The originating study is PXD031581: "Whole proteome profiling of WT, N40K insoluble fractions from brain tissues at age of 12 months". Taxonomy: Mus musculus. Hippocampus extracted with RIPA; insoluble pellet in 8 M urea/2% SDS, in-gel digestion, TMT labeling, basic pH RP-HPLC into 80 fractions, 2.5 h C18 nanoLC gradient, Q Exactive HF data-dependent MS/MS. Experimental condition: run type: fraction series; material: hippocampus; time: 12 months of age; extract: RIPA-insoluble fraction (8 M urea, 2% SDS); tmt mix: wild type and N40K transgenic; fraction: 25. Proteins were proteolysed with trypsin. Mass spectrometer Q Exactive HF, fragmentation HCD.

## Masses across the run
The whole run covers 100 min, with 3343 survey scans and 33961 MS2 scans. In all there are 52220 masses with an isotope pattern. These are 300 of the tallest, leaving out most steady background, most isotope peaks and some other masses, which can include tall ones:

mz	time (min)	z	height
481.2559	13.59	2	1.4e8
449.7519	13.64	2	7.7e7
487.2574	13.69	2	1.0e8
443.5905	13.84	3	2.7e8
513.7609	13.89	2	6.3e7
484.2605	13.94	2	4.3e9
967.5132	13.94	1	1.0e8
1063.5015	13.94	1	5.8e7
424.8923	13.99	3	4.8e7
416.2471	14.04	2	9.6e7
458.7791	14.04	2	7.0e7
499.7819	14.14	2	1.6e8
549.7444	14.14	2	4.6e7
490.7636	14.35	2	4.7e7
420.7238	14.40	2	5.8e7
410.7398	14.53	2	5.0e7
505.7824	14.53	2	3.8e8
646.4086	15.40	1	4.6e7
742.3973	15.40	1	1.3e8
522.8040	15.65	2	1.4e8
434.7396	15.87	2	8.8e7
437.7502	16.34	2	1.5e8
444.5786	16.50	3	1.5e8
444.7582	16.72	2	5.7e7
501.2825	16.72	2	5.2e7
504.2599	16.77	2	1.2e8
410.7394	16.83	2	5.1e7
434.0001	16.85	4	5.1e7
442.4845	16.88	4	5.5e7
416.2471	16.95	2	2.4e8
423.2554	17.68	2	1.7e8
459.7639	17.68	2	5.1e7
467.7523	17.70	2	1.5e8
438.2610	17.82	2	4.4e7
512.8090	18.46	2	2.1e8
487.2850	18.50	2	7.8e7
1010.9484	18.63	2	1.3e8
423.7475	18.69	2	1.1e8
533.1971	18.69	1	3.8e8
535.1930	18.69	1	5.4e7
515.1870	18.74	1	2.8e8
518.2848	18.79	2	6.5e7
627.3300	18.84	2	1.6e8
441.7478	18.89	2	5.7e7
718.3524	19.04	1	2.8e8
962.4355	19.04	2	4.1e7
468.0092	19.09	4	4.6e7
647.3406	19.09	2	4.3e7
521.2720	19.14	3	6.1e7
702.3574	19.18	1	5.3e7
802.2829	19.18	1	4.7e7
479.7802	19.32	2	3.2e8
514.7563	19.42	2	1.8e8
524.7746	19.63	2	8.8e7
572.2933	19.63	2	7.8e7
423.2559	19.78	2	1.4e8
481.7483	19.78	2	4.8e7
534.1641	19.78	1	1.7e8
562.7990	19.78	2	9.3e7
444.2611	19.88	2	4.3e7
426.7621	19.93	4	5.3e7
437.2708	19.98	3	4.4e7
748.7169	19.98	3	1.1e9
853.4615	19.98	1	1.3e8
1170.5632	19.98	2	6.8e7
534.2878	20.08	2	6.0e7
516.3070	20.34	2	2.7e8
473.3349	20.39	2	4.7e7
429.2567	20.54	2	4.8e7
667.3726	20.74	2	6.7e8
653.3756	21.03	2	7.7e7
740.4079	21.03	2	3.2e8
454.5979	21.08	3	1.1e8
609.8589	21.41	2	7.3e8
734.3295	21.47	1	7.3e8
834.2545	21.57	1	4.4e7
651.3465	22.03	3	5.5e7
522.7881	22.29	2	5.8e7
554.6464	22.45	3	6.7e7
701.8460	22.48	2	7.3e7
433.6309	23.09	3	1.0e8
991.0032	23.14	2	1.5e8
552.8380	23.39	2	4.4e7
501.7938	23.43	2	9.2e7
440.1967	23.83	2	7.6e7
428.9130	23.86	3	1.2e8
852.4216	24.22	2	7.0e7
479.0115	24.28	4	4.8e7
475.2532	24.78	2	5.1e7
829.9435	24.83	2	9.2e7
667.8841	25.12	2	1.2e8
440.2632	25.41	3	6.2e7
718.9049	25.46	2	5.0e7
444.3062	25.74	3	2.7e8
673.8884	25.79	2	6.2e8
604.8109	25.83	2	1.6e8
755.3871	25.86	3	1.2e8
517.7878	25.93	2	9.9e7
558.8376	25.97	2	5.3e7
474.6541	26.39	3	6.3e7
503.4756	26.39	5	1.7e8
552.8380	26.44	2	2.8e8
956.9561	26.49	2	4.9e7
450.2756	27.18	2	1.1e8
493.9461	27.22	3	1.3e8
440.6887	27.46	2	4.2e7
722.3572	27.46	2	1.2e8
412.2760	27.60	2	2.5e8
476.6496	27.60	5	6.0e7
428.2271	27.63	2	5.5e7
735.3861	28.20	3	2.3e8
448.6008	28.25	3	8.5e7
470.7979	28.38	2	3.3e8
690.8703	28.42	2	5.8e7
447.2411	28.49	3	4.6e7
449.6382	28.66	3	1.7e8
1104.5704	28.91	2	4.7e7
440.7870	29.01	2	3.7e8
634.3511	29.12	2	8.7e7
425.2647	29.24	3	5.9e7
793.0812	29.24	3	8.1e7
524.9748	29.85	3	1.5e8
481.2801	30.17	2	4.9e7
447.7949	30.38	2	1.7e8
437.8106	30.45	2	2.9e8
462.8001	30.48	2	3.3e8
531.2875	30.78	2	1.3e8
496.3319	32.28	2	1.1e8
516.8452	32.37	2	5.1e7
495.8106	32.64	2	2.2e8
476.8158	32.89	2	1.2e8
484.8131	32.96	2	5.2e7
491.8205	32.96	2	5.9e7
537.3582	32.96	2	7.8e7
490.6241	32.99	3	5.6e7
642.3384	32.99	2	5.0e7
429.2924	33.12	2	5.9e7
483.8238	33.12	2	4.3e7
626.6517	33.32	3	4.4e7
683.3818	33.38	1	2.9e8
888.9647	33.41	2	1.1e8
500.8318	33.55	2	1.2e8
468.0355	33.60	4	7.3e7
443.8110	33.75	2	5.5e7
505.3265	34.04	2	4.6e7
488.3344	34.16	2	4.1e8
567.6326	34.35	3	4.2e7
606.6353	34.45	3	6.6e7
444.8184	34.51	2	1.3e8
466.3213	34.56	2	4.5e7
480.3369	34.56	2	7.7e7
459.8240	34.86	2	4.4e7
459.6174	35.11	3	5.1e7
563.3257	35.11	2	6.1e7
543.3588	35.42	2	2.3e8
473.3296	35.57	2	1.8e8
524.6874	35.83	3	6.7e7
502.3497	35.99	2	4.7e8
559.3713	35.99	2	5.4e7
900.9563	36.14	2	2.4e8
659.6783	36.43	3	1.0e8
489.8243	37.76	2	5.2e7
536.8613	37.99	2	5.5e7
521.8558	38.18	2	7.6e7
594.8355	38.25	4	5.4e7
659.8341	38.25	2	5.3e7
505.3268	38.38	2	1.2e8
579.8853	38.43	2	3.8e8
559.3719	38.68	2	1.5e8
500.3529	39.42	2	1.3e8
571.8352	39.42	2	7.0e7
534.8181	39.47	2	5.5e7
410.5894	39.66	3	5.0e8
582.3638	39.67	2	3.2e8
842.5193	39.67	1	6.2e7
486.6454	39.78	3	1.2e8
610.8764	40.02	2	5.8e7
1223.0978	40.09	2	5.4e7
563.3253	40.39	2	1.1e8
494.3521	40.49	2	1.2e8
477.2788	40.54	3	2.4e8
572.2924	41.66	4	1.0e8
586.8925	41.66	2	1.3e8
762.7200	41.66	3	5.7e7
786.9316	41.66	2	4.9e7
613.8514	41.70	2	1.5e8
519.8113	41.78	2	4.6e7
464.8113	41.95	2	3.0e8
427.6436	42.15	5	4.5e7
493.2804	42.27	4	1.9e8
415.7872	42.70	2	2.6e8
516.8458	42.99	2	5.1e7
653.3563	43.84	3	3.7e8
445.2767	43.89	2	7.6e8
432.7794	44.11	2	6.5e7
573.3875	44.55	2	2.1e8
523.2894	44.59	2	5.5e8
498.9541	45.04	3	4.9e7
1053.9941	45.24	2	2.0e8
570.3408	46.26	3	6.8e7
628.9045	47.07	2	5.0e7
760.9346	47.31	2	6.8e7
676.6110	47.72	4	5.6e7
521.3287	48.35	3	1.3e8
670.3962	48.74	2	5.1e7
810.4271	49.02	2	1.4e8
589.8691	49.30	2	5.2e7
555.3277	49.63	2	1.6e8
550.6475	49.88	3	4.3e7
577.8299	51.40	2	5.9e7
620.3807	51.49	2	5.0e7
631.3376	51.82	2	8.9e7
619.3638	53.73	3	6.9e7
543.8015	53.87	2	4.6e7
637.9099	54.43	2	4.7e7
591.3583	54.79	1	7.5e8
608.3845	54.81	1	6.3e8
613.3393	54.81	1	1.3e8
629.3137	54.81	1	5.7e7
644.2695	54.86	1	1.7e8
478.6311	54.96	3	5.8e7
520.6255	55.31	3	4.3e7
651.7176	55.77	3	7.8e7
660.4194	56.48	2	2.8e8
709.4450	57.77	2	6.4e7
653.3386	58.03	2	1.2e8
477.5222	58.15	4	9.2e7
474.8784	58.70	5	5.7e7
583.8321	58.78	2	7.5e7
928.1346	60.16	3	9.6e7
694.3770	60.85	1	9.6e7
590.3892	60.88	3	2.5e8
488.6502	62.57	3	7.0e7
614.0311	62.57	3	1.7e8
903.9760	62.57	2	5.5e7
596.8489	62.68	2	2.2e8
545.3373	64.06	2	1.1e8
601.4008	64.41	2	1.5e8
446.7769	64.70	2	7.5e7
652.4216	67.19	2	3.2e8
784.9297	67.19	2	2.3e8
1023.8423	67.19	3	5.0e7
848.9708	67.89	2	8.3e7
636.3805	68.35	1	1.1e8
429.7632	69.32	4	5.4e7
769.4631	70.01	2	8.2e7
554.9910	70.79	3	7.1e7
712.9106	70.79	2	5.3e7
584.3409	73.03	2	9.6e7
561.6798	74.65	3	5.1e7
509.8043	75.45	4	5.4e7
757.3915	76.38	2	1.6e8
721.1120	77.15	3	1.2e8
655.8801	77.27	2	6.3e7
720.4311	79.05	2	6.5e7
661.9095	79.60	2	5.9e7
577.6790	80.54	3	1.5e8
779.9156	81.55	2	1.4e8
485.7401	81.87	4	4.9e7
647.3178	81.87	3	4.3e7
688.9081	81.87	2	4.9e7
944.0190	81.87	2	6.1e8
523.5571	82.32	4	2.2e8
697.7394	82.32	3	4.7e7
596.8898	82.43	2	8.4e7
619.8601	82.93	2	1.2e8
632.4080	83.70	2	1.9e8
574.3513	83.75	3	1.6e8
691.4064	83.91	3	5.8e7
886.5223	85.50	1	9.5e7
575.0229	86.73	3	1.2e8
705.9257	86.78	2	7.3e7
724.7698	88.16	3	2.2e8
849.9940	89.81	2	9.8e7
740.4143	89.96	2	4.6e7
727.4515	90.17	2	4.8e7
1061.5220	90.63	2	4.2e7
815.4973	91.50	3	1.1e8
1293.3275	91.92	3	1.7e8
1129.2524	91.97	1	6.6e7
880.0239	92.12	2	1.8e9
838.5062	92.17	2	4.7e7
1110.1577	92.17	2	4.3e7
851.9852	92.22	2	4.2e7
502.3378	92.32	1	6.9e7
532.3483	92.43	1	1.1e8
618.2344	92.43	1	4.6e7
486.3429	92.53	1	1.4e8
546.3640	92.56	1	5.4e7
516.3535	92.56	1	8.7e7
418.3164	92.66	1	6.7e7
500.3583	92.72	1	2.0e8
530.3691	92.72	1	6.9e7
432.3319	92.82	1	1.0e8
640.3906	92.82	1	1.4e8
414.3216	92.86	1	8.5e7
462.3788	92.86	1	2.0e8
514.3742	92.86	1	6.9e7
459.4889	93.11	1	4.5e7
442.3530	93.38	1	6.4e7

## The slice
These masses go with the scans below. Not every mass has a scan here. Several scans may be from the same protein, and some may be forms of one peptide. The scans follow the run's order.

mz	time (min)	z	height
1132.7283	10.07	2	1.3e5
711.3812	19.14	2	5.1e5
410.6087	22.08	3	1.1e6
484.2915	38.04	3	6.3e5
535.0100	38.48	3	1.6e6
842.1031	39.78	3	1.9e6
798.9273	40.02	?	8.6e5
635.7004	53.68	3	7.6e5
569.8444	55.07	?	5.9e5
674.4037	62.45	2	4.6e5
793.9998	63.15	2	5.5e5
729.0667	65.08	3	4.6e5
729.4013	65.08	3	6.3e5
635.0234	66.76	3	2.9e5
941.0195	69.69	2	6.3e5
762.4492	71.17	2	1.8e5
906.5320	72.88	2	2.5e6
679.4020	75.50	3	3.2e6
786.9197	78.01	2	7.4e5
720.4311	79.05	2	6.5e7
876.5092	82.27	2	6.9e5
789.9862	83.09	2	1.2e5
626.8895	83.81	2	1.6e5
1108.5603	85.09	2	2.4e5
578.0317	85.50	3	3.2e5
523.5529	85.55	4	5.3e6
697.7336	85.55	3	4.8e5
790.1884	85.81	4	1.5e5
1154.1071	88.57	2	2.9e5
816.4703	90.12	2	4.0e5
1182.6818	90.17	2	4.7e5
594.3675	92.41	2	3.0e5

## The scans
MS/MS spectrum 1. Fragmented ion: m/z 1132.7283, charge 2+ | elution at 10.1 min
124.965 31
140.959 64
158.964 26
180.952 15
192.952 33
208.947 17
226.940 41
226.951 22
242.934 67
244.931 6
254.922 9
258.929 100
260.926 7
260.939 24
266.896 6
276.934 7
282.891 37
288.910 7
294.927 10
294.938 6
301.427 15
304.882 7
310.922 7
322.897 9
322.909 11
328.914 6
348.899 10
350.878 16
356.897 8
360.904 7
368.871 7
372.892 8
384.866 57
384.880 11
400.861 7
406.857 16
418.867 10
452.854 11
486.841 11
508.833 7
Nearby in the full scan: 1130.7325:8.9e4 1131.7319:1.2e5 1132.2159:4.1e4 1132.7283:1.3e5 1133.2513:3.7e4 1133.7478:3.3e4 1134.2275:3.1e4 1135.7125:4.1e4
Annotated peaks: none made
Likeliest peptide: none found

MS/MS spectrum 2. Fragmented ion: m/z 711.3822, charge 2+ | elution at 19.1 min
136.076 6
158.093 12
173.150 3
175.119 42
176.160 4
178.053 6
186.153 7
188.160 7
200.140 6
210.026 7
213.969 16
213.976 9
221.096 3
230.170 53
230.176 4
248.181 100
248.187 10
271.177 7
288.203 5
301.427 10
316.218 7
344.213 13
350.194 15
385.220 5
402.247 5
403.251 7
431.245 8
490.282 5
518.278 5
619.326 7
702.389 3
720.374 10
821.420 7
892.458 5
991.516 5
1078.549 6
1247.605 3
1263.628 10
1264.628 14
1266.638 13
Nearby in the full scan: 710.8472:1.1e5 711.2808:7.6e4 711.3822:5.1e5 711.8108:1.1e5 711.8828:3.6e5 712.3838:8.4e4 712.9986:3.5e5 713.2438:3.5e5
Annotated peaks: y1 +R 175.12 | y2 +L 288.20 | y3 +N 402.25 | y6 +TAQ 702.39 | y9 +STT 991.52 | y10 +S 1078.55 | b1 +[TMT6plex]-N 344.21 | b2 +S 431.25 | b3 +S 518.28 | b4 +T 619.33 | b5 +T 720.37 | b6 +T 821.42 | b7 +A 892.46 | y1-17 158.09 | y2-17 271.18 | y3-17 385.22 | a1 316.22 | a2 403.25 | a3 490.28 | whole tag 230.17
Likeliest peptide: [TMT6plex]-NSSTTTAQNLR (99%)

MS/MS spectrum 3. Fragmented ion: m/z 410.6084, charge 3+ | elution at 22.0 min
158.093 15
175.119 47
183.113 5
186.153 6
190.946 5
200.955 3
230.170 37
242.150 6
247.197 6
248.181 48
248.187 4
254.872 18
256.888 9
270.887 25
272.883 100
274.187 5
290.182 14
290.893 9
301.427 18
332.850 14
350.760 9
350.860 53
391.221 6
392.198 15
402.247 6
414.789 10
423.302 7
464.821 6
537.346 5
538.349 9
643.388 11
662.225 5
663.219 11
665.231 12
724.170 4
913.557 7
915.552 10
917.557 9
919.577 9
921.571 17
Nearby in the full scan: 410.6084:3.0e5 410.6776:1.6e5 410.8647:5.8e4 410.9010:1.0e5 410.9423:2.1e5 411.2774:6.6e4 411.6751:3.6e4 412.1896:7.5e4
Annotated peaks: y1 +R 175.12 | y2 +V 274.19 | y3 +Q 402.25 | y6 +AGI 643.39 | b4^2 414.79 | y1-17 158.09 | whole tag 230.17
Likeliest peptide: [TMT6plex]-K[TMT6plex]AGIQVR (75%) / anything else (25%)

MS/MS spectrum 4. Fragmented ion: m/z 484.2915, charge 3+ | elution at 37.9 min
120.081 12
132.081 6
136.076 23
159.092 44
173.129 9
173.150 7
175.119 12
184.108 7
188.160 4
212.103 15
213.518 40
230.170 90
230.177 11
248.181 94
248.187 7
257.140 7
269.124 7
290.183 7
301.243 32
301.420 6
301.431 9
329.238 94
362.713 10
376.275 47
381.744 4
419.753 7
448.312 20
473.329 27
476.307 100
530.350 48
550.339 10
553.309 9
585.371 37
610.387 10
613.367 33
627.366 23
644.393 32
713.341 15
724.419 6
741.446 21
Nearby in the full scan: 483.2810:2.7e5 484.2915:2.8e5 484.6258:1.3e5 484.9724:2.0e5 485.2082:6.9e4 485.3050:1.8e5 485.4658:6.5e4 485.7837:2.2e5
Annotated peaks: y1 +K[TMT6plex] 376.28 | y2 +P 473.33 | y3 +G 530.35 | y4 +N 644.39 | y5 +P 741.45 | y6^2 +P 419.75 | b1 +[TMT6plex]-V 329.24 | b2 +F 476.31 | b3 +H 613.37 | y4-17 627.37 | y5-17 724.42 | y5-17^2 362.71 | y8-17^2 553.31 | a1 301.24 | a2 448.31 | a3 585.37 | internal PN-28 184.11 | internal PN 212.10 | internal PNG 269.12 | imm. F 120.08 | whole tag 230.17
Likeliest peptide: [TMT6plex]-VFHPPNGPK[TMT6plex] (99%)

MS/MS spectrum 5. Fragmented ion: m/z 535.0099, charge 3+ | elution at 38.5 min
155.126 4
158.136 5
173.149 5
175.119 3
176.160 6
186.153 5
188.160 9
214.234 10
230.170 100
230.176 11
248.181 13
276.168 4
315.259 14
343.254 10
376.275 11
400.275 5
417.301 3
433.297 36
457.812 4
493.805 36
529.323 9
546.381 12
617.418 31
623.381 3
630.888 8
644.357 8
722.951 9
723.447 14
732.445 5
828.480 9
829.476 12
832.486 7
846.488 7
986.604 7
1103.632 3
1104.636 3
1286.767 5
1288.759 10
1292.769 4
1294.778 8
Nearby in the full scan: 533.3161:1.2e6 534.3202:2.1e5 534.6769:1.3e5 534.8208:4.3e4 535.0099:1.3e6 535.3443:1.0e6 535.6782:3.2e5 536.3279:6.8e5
Annotated peaks: y1 +K[TMT6plex] 376.28 | y2 +G 433.30 | y3 +I 546.38 | y4 +A 617.42 | y5 +D 732.45 | y6 +N 846.49 | y8^2 +GK[TMT6plex] 630.89 | b1 +[TMT6plex]-I 343.25 | b2 +G 400.28 | b5 +K[TMT6plex]ND 986.60 | b5^2 493.81 | b6^2 +A 529.32 | y6-18 828.48 | a1 315.26 | internal GK[TMT6plex]ND 644.36 | whole tag 230.17
Likeliest peptide: [TMT6plex]-IGK[TMT6plex]NDAIGK[TMT6plex] (99%)

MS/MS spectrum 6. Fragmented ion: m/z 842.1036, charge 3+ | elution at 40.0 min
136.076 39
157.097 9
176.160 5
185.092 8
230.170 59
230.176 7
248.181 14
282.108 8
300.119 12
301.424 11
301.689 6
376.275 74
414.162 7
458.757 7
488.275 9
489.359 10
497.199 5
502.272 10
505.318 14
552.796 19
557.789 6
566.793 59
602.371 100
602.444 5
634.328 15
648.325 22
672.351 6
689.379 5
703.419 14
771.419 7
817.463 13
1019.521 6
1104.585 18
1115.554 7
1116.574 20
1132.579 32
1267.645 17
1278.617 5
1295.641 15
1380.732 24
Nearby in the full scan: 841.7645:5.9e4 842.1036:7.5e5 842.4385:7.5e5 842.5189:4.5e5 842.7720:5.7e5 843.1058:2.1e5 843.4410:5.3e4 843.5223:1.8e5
Annotated peaks: y1 +K[TMT6plex] 376.28 | y2 +E 505.32 | y3 +P 602.37 | y3^2 301.69 | y4 +T 703.42 | y5 +N 817.46 | y7 +SD 1019.52 | y8 +P 1116.57 | b4 689.38 | b6^2 +VQ 458.76 | b7^2 +S 502.27 | b8 +E 1132.58 | b8^2 566.79 | b9 +Y 1295.64 | b9^2 648.33 | b4-17 672.35 | b5-17 771.42 | b8-17 1115.55 | b8-18^2 557.79 | b9-17 1278.62 | a8 1104.59 | a9 1267.65 | internal PS-28 157.10 | internal PS 185.09 | internal PSD-18 282.11 | internal PSD 300.12 | internal PSDN 414.16 | imm. Y 136.08 | whole tag 230.17
Likeliest peptide: [TMT6plex]-SRSEVQSEYLPSDNTPEK[TMT6plex] (99%)

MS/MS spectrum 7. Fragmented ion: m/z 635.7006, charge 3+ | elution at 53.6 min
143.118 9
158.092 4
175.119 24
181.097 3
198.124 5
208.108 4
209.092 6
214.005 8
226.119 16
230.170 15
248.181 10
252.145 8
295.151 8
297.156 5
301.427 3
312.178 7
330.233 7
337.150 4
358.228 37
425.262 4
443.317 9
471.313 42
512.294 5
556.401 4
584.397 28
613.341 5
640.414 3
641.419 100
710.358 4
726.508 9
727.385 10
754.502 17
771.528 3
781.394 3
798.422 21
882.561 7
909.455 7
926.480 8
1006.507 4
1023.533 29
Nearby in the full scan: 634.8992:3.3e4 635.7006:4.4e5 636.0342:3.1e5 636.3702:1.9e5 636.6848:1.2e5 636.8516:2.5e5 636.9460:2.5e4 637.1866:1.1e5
Annotated peaks: y1 +R 175.12 | y2 +H 312.18 | y3 +L 425.26 | y4 +S 512.29 | y5 +T 613.34 | y6 +N 727.39 | y7 +A 798.42 | y8 +Q 926.48 | y9 +P 1023.53 | b1 +[TMT6plex]-Q 358.23 | b2 +L 471.31 | b3 +L 584.40 | b4 +G 641.42 | b5 +I 754.50 | b6 +Q 882.56 | y1-17 158.09 | y2-17 295.15 | y6-17 710.36 | y7-17 781.39 | y8-17 909.46 | y9-17 1006.51 | a1 330.23 | a2 443.32 | a3 556.40 | a5 726.51 | internal QP-28 198.12 | internal QP 226.12 | internal PQA 297.16 | whole tag 230.17
Likeliest peptide: [TMT6plex]-QLLGIQPQANTSLHR (99%)

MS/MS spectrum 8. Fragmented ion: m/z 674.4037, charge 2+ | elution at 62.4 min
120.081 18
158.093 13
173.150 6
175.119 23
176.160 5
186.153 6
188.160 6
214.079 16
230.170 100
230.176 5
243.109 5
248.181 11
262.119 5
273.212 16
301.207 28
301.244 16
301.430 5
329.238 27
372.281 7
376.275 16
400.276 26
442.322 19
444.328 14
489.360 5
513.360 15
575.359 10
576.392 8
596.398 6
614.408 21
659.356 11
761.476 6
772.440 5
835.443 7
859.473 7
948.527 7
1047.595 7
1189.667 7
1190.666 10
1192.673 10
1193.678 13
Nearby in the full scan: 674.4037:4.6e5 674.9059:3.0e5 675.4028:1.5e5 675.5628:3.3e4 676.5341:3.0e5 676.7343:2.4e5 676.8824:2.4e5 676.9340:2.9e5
Annotated peaks: y1 +R 175.12 | y7 835.44 | y8 +I 948.53 | y9 +V 1047.60 | b1 +[TMT6plex]-A 301.21 | b2 +V 400.28 | b3 +I 513.36 | b4 +T 614.41 | b5 +F 761.48 | y1-17 158.09 | b4-18 596.40 | a1 273.21 | a2 372.28 | imm. F 120.08 | whole tag 230.17
Likeliest peptide: [TMT6plex]-AVITFNQGLR (99%)

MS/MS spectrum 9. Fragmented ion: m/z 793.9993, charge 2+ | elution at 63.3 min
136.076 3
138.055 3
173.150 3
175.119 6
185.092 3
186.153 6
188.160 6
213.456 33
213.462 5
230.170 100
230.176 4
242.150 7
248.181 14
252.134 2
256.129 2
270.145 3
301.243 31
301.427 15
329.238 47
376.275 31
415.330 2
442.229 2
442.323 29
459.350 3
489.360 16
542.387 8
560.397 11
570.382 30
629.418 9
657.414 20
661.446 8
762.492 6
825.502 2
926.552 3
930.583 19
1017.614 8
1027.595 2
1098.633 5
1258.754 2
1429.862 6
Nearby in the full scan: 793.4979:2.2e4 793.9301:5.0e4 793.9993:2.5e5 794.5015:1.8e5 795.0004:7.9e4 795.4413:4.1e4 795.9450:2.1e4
Annotated peaks: y1 +K[TMT6plex] 376.28 | y2 +L 489.36 | y3 +A 560.40 | y4 +T 661.45 | y5 +T 762.49 | y7 +PA 930.58 | y8 +S 1017.61 | y10 +LQ 1258.75 | b1 +[TMT6plex]-V 329.24 | b2 +L 442.32 | b3 +Q 570.38 | b4 +S 657.41 | b6 +PA 825.50 | b7 +T 926.55 | b8 +T 1027.60 | b9 +A 1098.63 | a1 301.24 | a3 542.39 | a4 629.42 | internal SP 185.09 | internal LQ 242.15 | internal PAT-18 252.13 | internal SPA 256.13 | internal PAT 270.15 | internal PATTA 442.23 | whole tag 230.17
Likeliest peptide: [TMT6plex]-VLQSPATTALK[TMT6plex] (99%)

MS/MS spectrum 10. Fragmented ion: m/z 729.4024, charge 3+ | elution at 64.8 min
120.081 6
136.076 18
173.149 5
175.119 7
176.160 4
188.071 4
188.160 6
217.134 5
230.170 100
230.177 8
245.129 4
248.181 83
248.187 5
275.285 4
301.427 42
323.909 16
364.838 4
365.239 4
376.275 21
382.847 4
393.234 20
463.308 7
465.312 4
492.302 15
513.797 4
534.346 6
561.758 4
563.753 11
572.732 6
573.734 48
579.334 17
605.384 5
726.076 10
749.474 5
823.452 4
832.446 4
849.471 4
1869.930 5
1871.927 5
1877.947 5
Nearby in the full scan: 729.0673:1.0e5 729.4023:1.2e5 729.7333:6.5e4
Annotated peaks: y1 +K[TMT6plex] 376.28 | y2 +S 463.31 | y3 +A 534.35 | y4 +A 605.38 | b1 +[TMT6plex]-Y 393.23 | b2 +V 492.30 | b3 +S 579.33 | b5 +PF 823.45 | a1 365.24 | imm. F 120.08 | imm. Y 136.08 | whole tag 230.17
Likeliest peptide: [TMT6plex]-YVSPFNRPFNEAASK[TMT6plex] isolated at M+1 (98%)

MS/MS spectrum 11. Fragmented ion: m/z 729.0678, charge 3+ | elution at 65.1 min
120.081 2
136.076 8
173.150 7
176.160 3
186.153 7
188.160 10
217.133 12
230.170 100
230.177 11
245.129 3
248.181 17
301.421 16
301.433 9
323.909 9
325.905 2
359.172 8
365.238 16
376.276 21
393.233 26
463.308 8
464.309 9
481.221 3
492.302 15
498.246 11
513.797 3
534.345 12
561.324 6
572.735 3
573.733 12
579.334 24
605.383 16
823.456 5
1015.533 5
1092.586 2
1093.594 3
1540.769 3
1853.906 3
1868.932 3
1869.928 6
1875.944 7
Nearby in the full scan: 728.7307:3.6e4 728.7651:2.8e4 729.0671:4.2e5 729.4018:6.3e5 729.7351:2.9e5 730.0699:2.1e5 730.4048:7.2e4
Annotated peaks: y1 +K[TMT6plex] 376.28 | y2 +S 463.31 | y3 +A 534.35 | y4 +A 605.38 | y8 1092.59 | b1 +[TMT6plex]-Y 393.23 | b2 +V 492.30 | b3 +S 579.33 | b5 +PF 823.46 | b7 +NR 1093.59 | b3-18 561.32 | a1 365.24 | a2 464.31 | internal PFN 359.17 | imm. F 120.08 | imm. Y 136.08 | whole tag 230.17
Likeliest peptide: [TMT6plex]-YVSPFNRPFNEAASK[TMT6plex] (99%)

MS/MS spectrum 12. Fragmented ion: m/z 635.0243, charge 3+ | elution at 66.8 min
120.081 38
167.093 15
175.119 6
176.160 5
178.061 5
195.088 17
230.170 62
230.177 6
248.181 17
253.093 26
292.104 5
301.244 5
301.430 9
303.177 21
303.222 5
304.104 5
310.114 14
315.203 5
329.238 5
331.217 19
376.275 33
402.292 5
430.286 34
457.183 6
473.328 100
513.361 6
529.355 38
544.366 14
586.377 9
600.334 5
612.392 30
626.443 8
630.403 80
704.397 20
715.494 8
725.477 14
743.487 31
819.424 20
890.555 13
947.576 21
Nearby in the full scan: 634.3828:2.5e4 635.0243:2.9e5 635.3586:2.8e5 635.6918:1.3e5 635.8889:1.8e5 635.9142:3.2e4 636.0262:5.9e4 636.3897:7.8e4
Annotated peaks: y1 +K[TMT6plex] 376.28 | y2 +P 473.33 | y3 +A 544.37 | y4 +C[Carbamidomethyl] 704.40 | y5 +D 819.42 | b1 +[TMT6plex]-T 331.22 | b2 +V 430.29 | b3 +V 529.36 | b4 +T 630.40 | b5 +I 743.49 | b6 +F 890.56 | b7 +G 947.58 | b9^2 +HD 600.33 | b4-18 612.39 | b5-18 725.48 | a1 303.22 | a2 402.29 | a5 715.49 | internal GH-28 167.09 | internal GH 195.09 | internal HD 253.09 | internal GHD 310.11 | internal FGHD 457.18 | imm. F 120.08 | whole tag 230.17
Likeliest peptide: [TMT6plex]-TVVTIFGHDC[Carbamidomethyl]APK[TMT6plex] (99%)

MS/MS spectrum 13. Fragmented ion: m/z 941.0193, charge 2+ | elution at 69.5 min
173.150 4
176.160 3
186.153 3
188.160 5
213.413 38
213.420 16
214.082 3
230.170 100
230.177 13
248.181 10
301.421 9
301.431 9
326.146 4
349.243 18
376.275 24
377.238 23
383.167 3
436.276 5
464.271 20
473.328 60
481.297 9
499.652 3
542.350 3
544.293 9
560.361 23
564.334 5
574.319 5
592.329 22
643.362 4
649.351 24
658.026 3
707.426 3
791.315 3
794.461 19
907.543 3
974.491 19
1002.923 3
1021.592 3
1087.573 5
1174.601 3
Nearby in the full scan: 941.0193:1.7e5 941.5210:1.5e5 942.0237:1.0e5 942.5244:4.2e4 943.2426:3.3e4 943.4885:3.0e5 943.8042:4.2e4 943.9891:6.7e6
Annotated peaks: y1 +K[TMT6plex] 376.28 | y2 +P 473.33 | y3 +S 560.36 | y4 +F 707.43 | y5 +S 794.46 | y6 +I 907.54 | y7 +N 1021.59 | b1 +[TMT6plex]-F 377.24 | b2 +S 464.27 | b3 +Q 592.33 | b4 +G 649.35 | b7 +PNN 974.49 | b8 +I 1087.57 | b9 +S 1174.60 | y3-18 542.35 | b3-18 574.32 | a1 349.24 | a2 436.28 | a3 564.33 | internal PNN 326.15 | internal GPNN 383.17 | whole tag 230.17
Likeliest peptide: [TMT6plex]-FSQGPNNISFSPK[TMT6plex] (99%)

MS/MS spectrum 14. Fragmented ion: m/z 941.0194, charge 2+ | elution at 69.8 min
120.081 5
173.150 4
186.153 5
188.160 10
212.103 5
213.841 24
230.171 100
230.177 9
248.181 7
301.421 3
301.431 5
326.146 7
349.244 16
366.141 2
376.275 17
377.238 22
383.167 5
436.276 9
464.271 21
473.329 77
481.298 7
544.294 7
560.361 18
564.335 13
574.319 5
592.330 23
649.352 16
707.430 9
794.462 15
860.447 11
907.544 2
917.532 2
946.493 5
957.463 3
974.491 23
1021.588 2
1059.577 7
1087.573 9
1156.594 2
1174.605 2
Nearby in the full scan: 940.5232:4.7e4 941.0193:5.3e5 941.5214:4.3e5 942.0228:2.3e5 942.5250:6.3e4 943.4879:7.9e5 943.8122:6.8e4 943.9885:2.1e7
Same precursor as scan 13 and at about the same time. Shared peaks include that scan's b9, y1, y2, y3, y4, y5, y6 and y7.
Annotated peaks: y1 +K[TMT6plex] 376.28 | y2 +P 473.33 | y3 +S 560.36 | y4 +F 707.43 | y5 +S 794.46 | y6 +I 907.54 | y7 +N 1021.59 | b1 +[TMT6plex]-F 377.24 | b2 +S 464.27 | b3 +Q 592.33 | b4 +G 649.35 | b6 +PN 860.45 | b7 +N 974.49 | b8 +I 1087.57 | b9 +S 1174.61 | b3-18 574.32 | b7-17 957.46 | b9-18 1156.59 | a1 349.24 | a2 436.28 | a3 564.34 | a7 946.49 | a8 1059.58 | internal PN 212.10 | internal PNN 326.15 | internal GPNN 383.17 | imm. F 120.08 | whole tag 230.17
Likeliest peptide: [TMT6plex]-FSQGPNNISFSPK[TMT6plex] (99%)

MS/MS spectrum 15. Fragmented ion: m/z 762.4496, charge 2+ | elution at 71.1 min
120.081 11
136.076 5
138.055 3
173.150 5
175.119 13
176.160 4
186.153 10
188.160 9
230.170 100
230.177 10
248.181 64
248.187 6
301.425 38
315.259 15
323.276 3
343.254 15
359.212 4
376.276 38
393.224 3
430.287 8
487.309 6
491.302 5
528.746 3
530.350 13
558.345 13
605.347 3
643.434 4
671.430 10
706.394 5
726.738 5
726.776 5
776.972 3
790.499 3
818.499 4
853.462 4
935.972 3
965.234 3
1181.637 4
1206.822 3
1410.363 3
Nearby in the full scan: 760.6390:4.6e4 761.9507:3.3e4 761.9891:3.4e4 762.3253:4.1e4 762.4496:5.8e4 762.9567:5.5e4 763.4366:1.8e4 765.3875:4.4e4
Annotated peaks: y1 +K[TMT6plex] 376.28 | y2 +D 491.30 | y3 +N 605.35 | y4 +T 706.39 | y5 +F 853.46 | y9 1181.64 | b1 +[TMT6plex]-I 343.25 | b2 +S 430.29 | b3 +G 487.31 | b4 +A 558.35 | b5 +L 671.43 | b6 +F 818.50 | a1 315.26 | a4 530.35 | a5 643.43 | a6 790.50 | imm. F 120.08 | whole tag 230.17
Likeliest peptide: [TMT6plex]-ISGALFTNDK[TMT6plex] (99%)

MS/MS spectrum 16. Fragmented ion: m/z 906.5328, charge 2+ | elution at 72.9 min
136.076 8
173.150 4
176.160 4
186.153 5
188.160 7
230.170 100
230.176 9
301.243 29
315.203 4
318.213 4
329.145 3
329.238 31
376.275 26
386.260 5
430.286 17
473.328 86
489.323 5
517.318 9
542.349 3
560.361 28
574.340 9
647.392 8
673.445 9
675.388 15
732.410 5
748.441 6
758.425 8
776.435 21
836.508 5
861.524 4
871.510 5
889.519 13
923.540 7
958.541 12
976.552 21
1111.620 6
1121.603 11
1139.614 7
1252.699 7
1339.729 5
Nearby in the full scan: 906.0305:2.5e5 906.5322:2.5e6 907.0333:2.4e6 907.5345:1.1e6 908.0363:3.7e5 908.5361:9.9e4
Annotated peaks: y1 +K[TMT6plex] 376.28 | y2 +P 473.33 | y3 +S 560.36 | y4 +L 673.45 | y5 +Y 836.51 | y6 +S 923.54 | b1 +[TMT6plex]-V 329.24 | b2 +T 430.29 | b3 +S 517.32 | b4 +G 574.34 | b5 +T 675.39 | b6 +T 776.44 | b7 +L 889.52 | b8 +S 976.55 | b9 +Y 1139.61 | b10 +L 1252.70 | b11 +S 1339.73 | y3-18 542.35 | b6-18 758.43 | b7-18 871.51 | b8-18 958.54 | b9-18 1121.60 | a1 301.24 | a3 489.32 | a5 647.39 | a6 748.44 | a7 861.52 | a9 1111.62 | imm. Y 136.08 | whole tag 230.17
Likeliest peptide: [TMT6plex]-VTSGTTLSYLSPK[TMT6plex] (99%)

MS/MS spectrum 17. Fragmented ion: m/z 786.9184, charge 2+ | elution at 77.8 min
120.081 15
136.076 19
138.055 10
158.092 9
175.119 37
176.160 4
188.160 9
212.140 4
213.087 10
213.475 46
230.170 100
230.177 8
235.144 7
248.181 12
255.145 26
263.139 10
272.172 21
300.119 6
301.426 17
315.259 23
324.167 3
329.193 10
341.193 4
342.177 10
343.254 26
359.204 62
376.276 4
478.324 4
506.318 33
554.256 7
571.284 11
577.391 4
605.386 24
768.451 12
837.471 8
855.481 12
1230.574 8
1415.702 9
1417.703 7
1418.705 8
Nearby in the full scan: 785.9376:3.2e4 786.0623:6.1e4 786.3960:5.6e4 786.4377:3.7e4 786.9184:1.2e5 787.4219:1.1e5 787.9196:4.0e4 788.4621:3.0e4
Annotated peaks: y1 +R 175.12 | y2 +P 272.17 | y3 +S 359.20 | y5 +PD 571.28 | y10 1230.57 | b1 +[TMT6plex]-I 343.25 | b2 +Y 506.32 | b3 +V 605.39 | b4 +Y 768.45 | b5 +S 855.48 | y1-17 158.09 | y2-17 255.15 | y3-18 341.19 | y3-17 342.18 | y5-17 554.26 | b5-18 837.47 | a1 315.26 | a2 478.32 | a3 577.39 | internal PD 213.09 | internal YV-28 235.14 | internal YV 263.14 | internal PDS 300.12 | imm. F 120.08 | imm. Y 136.08 | whole tag 230.17
Likeliest peptide: [TMT6plex]-IYVYSFPDSPR (99%)

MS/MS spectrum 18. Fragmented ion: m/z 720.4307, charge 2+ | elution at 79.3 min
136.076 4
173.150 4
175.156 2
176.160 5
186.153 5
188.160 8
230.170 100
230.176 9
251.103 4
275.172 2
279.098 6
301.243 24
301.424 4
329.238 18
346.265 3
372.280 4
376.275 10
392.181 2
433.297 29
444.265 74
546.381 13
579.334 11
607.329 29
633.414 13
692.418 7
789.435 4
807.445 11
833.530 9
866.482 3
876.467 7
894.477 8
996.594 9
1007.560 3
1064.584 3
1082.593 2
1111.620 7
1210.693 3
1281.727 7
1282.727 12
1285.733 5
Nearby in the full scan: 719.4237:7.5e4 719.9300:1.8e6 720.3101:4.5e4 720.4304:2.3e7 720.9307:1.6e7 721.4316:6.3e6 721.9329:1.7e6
Annotated peaks: y1 +K[TMT6plex] 376.28 | y2 +G 433.30 | y3 +L 546.38 | y4 +S 633.41 | y6 +LS 833.53 | y7 +Y 996.59 | y8 +D 1111.62 | b1 +[TMT6plex]-V 329.24 | b2 +D 444.27 | b3 +Y 607.33 | b5 +LS 807.45 | b6 +S 894.48 | b7 +L 1007.56 | b8 +G 1064.58 | b5-18 789.44 | b6-18 876.47 | a1 301.24 | a3 579.33 | a6 866.48 | internal DY-28 251.10 | internal DY 279.10 | internal DYL 392.18 | imm. Y 136.08 | whole tag 230.17
Likeliest peptide: [TMT6plex]-VDYLSSLGK[TMT6plex] (99%)

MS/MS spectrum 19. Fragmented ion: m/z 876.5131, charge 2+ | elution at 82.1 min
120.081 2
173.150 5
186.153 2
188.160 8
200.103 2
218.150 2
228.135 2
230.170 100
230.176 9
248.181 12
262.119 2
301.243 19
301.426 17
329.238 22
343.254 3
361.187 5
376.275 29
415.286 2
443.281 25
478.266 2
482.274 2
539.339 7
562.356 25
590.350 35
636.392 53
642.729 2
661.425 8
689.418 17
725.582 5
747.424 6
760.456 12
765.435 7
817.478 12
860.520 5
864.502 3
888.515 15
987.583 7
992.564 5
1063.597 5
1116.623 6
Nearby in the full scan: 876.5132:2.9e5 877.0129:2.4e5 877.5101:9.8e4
Annotated peaks: y1 +K[TMT6plex] 376.28 | y2 +Y 539.34 | y3 +P 636.39 | y4 +E 765.44 | y5 +V 864.50 | y7 +GA 992.56 | y8 +A 1063.60 | b1 +[TMT6plex]-V 329.24 | b2 +N 443.28 | b3 +F 590.35 | b4 +V 689.42 | b5 +A 760.46 | b6 +G 817.48 | b7 +A 888.52 | b8 +V 987.58 | b9 +E 1116.62 | y4-18 747.42 | a1 301.24 | a2 415.29 | a3 562.36 | a4 661.43 | a7 860.52 | internal AGA 200.10 | internal VAG 228.14 | internal NF 262.12 | internal NFV 361.19 | imm. F 120.08 | whole tag 230.17
Likeliest peptide: [TMT6plex]-VNFVAGAVEPYK[TMT6plex] (99%)

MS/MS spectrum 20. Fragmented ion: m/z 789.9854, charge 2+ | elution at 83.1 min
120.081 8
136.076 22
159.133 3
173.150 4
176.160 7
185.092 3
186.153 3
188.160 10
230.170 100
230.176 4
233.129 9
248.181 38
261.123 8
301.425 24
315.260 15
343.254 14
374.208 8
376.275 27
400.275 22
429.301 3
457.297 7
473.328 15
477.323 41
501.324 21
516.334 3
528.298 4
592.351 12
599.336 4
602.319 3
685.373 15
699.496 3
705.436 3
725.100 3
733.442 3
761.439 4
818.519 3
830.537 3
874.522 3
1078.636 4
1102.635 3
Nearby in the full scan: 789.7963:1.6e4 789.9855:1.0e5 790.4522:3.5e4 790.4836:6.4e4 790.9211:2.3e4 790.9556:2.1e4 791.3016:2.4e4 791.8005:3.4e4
Annotated peaks: y1 +K[TMT6plex] 376.28 | y2 +T 477.32 | y3 +D 592.35 | y4 +L 705.44 | y5 +L 818.52 | y7 +PY 1078.64 | b1 +[TMT6plex]-L 343.25 | b2 +G 400.28 | b3 +T 501.32 | b5 +PY 761.44 | b6 +L 874.52 | b8 +LD 1102.64 | a1 315.26 | a3 473.33 | a5 733.44 | internal PY-28 233.13 | internal PY 261.12 | internal PYL 374.21 | internal PYLLD 602.32 | imm. Y 136.08 | whole tag 230.17
Likeliest peptide: [TMT6plex]-LGTPYLLDTK[TMT6plex] (90%)

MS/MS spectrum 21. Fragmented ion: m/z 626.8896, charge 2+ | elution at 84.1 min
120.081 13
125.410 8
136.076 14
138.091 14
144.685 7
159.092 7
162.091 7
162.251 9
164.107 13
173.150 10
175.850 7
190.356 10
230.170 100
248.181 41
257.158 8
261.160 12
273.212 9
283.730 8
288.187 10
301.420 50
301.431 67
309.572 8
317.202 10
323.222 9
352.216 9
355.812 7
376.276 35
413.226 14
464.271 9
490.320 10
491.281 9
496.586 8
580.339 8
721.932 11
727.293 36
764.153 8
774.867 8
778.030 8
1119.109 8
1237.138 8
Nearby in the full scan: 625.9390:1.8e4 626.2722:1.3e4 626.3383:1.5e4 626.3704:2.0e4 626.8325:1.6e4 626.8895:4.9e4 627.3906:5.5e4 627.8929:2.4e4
Annotated peaks: none made
Likeliest peptide: no peptide assigned

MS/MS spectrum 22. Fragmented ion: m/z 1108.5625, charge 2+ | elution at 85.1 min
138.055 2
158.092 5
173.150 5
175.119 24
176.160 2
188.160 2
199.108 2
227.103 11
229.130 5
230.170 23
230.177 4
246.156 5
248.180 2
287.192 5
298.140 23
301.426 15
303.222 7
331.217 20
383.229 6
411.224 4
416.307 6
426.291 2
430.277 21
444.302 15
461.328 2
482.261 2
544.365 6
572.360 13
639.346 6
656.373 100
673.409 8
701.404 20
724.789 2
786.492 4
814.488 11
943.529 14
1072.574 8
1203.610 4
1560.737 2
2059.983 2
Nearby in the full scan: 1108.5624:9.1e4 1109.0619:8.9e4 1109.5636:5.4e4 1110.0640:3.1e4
Annotated peaks: y1 +R 175.12 | y2 +A 246.16 | y4 +AI 430.28 | y6 +PE 656.37 | b1 +[TMT6plex]-T 331.22 | b2 +L 444.30 | b3 +Q 572.36 | b4 +E 701.40 | b5 +L 814.49 | b6 +E 943.53 | b7 +E 1072.57 | b8 +M 1203.61 | b11 +QND 1560.74 | y1-17 158.09 | y2-17 229.13 | y6-17 639.35 | b2-18 426.29 | a1 303.22 | a2 416.31 | a3 544.37 | a4 673.41 | a5 786.49 | internal PE-28 199.11 | internal PE 227.10 | internal PEA 298.14 | internal PEAI 411.22 | internal PEAIA 482.26 | whole tag 230.17
Likeliest peptide: [TMT6plex]-TLQELEEMQNDPEAIAR (99%)

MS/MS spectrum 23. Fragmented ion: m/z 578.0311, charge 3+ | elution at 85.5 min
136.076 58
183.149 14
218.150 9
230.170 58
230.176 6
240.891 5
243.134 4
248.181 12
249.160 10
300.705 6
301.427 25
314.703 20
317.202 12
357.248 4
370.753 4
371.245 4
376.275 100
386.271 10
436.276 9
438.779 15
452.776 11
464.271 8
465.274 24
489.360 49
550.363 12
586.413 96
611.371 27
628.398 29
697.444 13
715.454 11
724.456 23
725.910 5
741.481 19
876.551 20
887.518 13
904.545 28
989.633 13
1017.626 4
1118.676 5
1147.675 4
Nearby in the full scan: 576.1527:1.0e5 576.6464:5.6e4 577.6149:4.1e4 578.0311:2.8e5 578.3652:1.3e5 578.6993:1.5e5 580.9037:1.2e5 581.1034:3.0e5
Annotated peaks: y1 +K[TMT6plex] 376.28 | y2 +L 489.36 | y3 +P 586.41 | y4 +E 715.45 | b1 +[TMT6plex]-R 386.27 | b3 +LE 628.40 | b3^2 314.70 | b4 +I 741.48 | b4^2 371.25 | b5 +Y 904.55 | b5^2 452.78 | b6 +L 1017.63 | y4-18 697.44 | b3-17 611.37 | b4-17 724.46 | b5-17 887.52 | a5 876.55 | a6 989.63 | internal LE 243.13 | imm. Y 136.08 | whole tag 230.17
Likeliest peptide: [TMT6plex]-RLEIYLEPLK[TMT6plex] (99%)

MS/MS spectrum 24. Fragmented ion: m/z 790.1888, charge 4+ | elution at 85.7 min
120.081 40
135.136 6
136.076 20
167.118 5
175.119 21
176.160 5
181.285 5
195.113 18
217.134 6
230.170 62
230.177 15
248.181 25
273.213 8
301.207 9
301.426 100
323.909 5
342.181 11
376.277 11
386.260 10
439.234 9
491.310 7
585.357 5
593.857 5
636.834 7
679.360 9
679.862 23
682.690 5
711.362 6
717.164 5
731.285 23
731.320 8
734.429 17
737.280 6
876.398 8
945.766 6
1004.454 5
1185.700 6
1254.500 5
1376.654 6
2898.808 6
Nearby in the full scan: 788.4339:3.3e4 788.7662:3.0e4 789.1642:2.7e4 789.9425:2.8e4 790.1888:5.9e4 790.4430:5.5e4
Annotated peaks: none made
Likeliest peptide: not identified

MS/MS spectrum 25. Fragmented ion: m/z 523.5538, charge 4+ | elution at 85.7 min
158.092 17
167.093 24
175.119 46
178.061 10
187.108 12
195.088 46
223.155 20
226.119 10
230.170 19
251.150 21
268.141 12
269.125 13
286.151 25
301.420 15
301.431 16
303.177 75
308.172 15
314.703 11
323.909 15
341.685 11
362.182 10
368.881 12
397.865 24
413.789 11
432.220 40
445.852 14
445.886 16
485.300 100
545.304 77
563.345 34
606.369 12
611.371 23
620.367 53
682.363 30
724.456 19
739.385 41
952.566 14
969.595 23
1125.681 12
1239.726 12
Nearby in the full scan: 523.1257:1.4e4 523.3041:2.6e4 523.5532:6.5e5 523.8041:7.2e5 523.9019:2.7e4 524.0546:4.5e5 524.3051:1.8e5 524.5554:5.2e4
Annotated peaks: y1 +R 175.12 | y2 +Q 303.18 | y3 +E 432.22 | y4 +L 545.30 | y5 +H 682.36 | y5^2 341.69 | y6 +G 739.39 | b3^2 +[TMT6plex]-LRE 314.70 | b6 +LLD 969.60 | b6^2 485.30 | b8 +VG 1125.68 | b8^2 563.35 | b9 +N 1239.73 | b9^2 620.37 | y1-17 158.09 | y2-17 286.15 | b3-17 611.37 | b4-17 724.46 | b6-17 952.57 | internal GH-28 167.09 | internal GH 195.09 | internal HL-28 223.16 | internal HL 251.15 | internal IGH 308.17 | whole tag 230.17
Likeliest peptide: [TMT6plex]-LRELLDVGNIGHLEQR (99%)

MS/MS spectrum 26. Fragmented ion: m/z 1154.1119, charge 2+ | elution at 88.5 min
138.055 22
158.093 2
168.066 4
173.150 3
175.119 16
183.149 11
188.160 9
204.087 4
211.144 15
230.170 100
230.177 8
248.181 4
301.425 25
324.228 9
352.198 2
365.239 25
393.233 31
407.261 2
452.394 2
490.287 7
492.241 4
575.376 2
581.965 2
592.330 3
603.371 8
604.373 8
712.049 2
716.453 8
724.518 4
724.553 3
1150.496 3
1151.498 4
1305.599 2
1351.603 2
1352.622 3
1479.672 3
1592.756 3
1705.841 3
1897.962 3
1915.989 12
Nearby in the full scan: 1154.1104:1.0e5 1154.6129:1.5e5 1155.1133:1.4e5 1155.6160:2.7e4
Annotated peaks: y1 +R 175.12 | y4 +STE 492.24 | y10 1150.50 | b1 +[TMT6plex]-Y 393.23 | b2 +P 490.29 | b3 +L 603.37 | b4 +L 716.45 | y1-17 158.09 | y17-17 1897.96 | a1 365.24 | a3 575.38 | internal PLL 324.23 | whole tag 230.17 | y10 M+1 1151.50
Likeliest peptide: [TMT6plex]-YPLLLQSIGQNTEESTER (90%)

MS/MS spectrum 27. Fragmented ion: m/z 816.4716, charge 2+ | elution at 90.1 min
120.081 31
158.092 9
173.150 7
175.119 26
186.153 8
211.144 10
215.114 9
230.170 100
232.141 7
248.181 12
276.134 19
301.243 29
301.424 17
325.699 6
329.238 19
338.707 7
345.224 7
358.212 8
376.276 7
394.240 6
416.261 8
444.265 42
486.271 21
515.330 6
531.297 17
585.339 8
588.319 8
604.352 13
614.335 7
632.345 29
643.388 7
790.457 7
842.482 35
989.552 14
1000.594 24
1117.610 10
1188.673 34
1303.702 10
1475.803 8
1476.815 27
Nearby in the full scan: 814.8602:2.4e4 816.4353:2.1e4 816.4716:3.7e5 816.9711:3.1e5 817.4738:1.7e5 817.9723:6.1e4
Annotated peaks: y1 +R 175.12 | y2 +G 232.14 | y3 +L 345.22 | y4 +A 416.26 | y5 +V 515.33 | y6 +Q 643.39 | y7 +F 790.46 | y9 +PL 1000.59 | y11 +ST 1188.67 | y12 +D 1303.70 | b1 +[TMT6plex]-V 329.24 | b2 +D 444.27 | b3 +S 531.30 | b4 +T 632.35 | b6 +PL 842.48 | b7 +F 989.55 | b8 +Q 1117.61 | y1-17 158.09 | y2-17 215.11 | b4-18 614.34 | a1 301.24 | a4 604.35 | internal PL 211.14 | internal FQ 276.13 | internal PLF 358.21 | internal PLFQ 486.27 | internal PLFQV 585.34 | imm. F 120.08 | whole tag 230.17
Likeliest peptide: [TMT6plex]-VDSTPLFQVALGR (99%)

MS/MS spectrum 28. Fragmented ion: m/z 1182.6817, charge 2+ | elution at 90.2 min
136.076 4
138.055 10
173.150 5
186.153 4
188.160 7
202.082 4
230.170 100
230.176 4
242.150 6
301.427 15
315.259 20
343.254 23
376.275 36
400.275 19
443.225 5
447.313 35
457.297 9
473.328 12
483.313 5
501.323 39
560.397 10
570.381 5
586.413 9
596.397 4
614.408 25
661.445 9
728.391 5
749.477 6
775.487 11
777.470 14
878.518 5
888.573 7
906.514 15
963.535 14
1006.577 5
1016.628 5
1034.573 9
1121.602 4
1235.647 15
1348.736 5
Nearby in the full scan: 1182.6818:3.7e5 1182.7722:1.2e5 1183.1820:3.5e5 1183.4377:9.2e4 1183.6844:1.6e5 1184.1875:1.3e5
Annotated peaks: y1 +K[TMT6plex] 376.28 | y2 +A 447.31 | y3 +I 560.40 | y4 +T 661.45 | y5 +N 775.49 | y6 +L 888.57 | y7 +Q 1016.63 | b1 +[TMT6plex]-I 343.25 | b2 +G 400.28 | b3 +T 501.32 | b4 +I 614.41 | b5 +Y 777.47 | b6 +E 906.51 | b7 +G 963.54 | b8 +A 1034.57 | b9 +S 1121.60 | b10 +N 1235.65 | b11 +I 1348.74 | b3-18 483.31 | b4-18 596.40 | a1 315.26 | a3 473.33 | a4 586.41 | a5 749.48 | a6 878.52 | a8 1006.58 | internal SN 202.08 | internal IQ 242.15 | internal SNIQ 443.23 | imm. Y 136.08 | whole tag 230.17
Likeliest peptide: [TMT6plex]-IGTIYEGASNIQLNTIAK[TMT6plex] (99%)

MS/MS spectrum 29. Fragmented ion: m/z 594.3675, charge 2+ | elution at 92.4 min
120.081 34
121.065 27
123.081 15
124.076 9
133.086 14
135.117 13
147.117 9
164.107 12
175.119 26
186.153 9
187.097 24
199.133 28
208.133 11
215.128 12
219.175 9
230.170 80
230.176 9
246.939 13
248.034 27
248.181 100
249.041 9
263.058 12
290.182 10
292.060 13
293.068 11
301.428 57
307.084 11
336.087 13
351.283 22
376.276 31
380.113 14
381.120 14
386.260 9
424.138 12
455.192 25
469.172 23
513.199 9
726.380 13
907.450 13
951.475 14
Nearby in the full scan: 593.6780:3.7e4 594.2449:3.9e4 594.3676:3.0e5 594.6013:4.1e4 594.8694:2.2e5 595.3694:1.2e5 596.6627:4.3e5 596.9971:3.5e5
Annotated peaks: none made
Likeliest peptide: not identified

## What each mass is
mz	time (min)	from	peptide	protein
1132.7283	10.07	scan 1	unassigned	-
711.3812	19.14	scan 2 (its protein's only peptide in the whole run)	[TMT6plex]-NSSTTTAQNLR	Cep192 (rests on one peptide)
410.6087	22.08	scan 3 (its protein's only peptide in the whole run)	[TMT6plex]-K[TMT6plex]AGIQVR (uncertain)	Pld6, if the peptide is right (rests on one peptide)
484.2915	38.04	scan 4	[TMT6plex]-VFHPPNGPK[TMT6plex]	Cfap96
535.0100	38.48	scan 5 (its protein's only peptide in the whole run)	[TMT6plex]-IGK[TMT6plex]NDAIGK[TMT6plex]	Syt1 (rests on one peptide)
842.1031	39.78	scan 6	[TMT6plex]-SRSEVQSEYLPSDNTPEK[TMT6plex]	Parp4
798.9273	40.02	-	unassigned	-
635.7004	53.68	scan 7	[TMT6plex]-QLLGIQPQANTSLHR	Parp4
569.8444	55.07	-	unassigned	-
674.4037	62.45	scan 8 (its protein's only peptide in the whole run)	[TMT6plex]-AVITFNQGLR	Acss1 (rests on one peptide)
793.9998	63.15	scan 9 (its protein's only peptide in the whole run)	[TMT6plex]-VLQSPATTALK[TMT6plex]	Pnpt1 (rests on one peptide)
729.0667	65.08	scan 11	[TMT6plex]-YVSPFNRPFNEAASK[TMT6plex]	Cfap96
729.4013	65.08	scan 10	[TMT6plex]-YVSPFNRPFNEAASK[TMT6plex] isolated at M+1	Cfap96
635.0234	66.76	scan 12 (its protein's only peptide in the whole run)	[TMT6plex]-TVVTIFGHDC[Carbamidomethyl]APK[TMT6plex]	Sh3bp4 (rests on one peptide)
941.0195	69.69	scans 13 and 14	[TMT6plex]-FSQGPNNISFSPK[TMT6plex]	Parp4
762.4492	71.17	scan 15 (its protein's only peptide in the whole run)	[TMT6plex]-ISGALFTNDK[TMT6plex]	Smchd1 (rests on one peptide)
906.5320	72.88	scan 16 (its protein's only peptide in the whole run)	[TMT6plex]-VTSGTTLSYLSPK[TMT6plex]	Stau2 (rests on one peptide)
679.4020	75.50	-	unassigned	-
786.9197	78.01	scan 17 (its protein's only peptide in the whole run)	[TMT6plex]-IYVYSFPDSPR	Wdr45 (rests on one peptide)
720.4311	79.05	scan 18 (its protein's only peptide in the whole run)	[TMT6plex]-VDYLSSLGK[TMT6plex]	Flot2 (rests on one peptide)
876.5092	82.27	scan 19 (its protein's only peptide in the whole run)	[TMT6plex]-VNFVAGAVEPYK[TMT6plex]	Tcirg1 (rests on one peptide)
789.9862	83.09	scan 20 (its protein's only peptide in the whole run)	[TMT6plex]-LGTPYLLDTK[TMT6plex]	Arhgef4 (rests on one peptide)
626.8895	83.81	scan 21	unassigned	-
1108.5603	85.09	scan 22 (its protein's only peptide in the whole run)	[TMT6plex]-TLQELEEMQNDPEAIAR	Vps37c (rests on one peptide)
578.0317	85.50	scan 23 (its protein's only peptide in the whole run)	[TMT6plex]-RLEIYLEPLK[TMT6plex]	Zfyve27 (rests on one peptide)
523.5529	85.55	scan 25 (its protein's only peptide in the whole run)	[TMT6plex]-LRELLDVGNIGHLEQR	Plcb1 (rests on one peptide)
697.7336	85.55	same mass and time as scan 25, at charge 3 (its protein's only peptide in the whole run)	[TMT6plex]-LRELLDVGNIGHLEQR	Plcb1 (rests on one peptide)
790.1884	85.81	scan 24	unassigned	-
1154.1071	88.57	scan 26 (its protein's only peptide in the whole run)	[TMT6plex]-YPLLLQSIGQNTEESTER	Arhgef1 (rests on one peptide)
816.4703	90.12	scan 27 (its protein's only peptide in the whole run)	[TMT6plex]-VDSTPLFQVALGR	Frem2 (rests on one peptide)
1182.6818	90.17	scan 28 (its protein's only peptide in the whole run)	[TMT6plex]-IGTIYEGASNIQLNTIAK[TMT6plex]	Acadsb (rests on one peptide)
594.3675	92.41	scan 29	unassigned	-

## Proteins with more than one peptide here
- Scans 4, 10 and 11: 2 peptides of Cilia-and flagella-associated protein 96 (Cfap96, Q3U1D9). These scans cover residues 28-42 and 273-281 of its 316 residues.
- Scans 6, 7, 13 and 14: 3 peptides of Protein mono-ADP-ribosyltransferase PARP4 (Parp4, E9PYK3). These scans cover residues 107-124, 1673-1685 and 1948-1962 of its 1969 residues.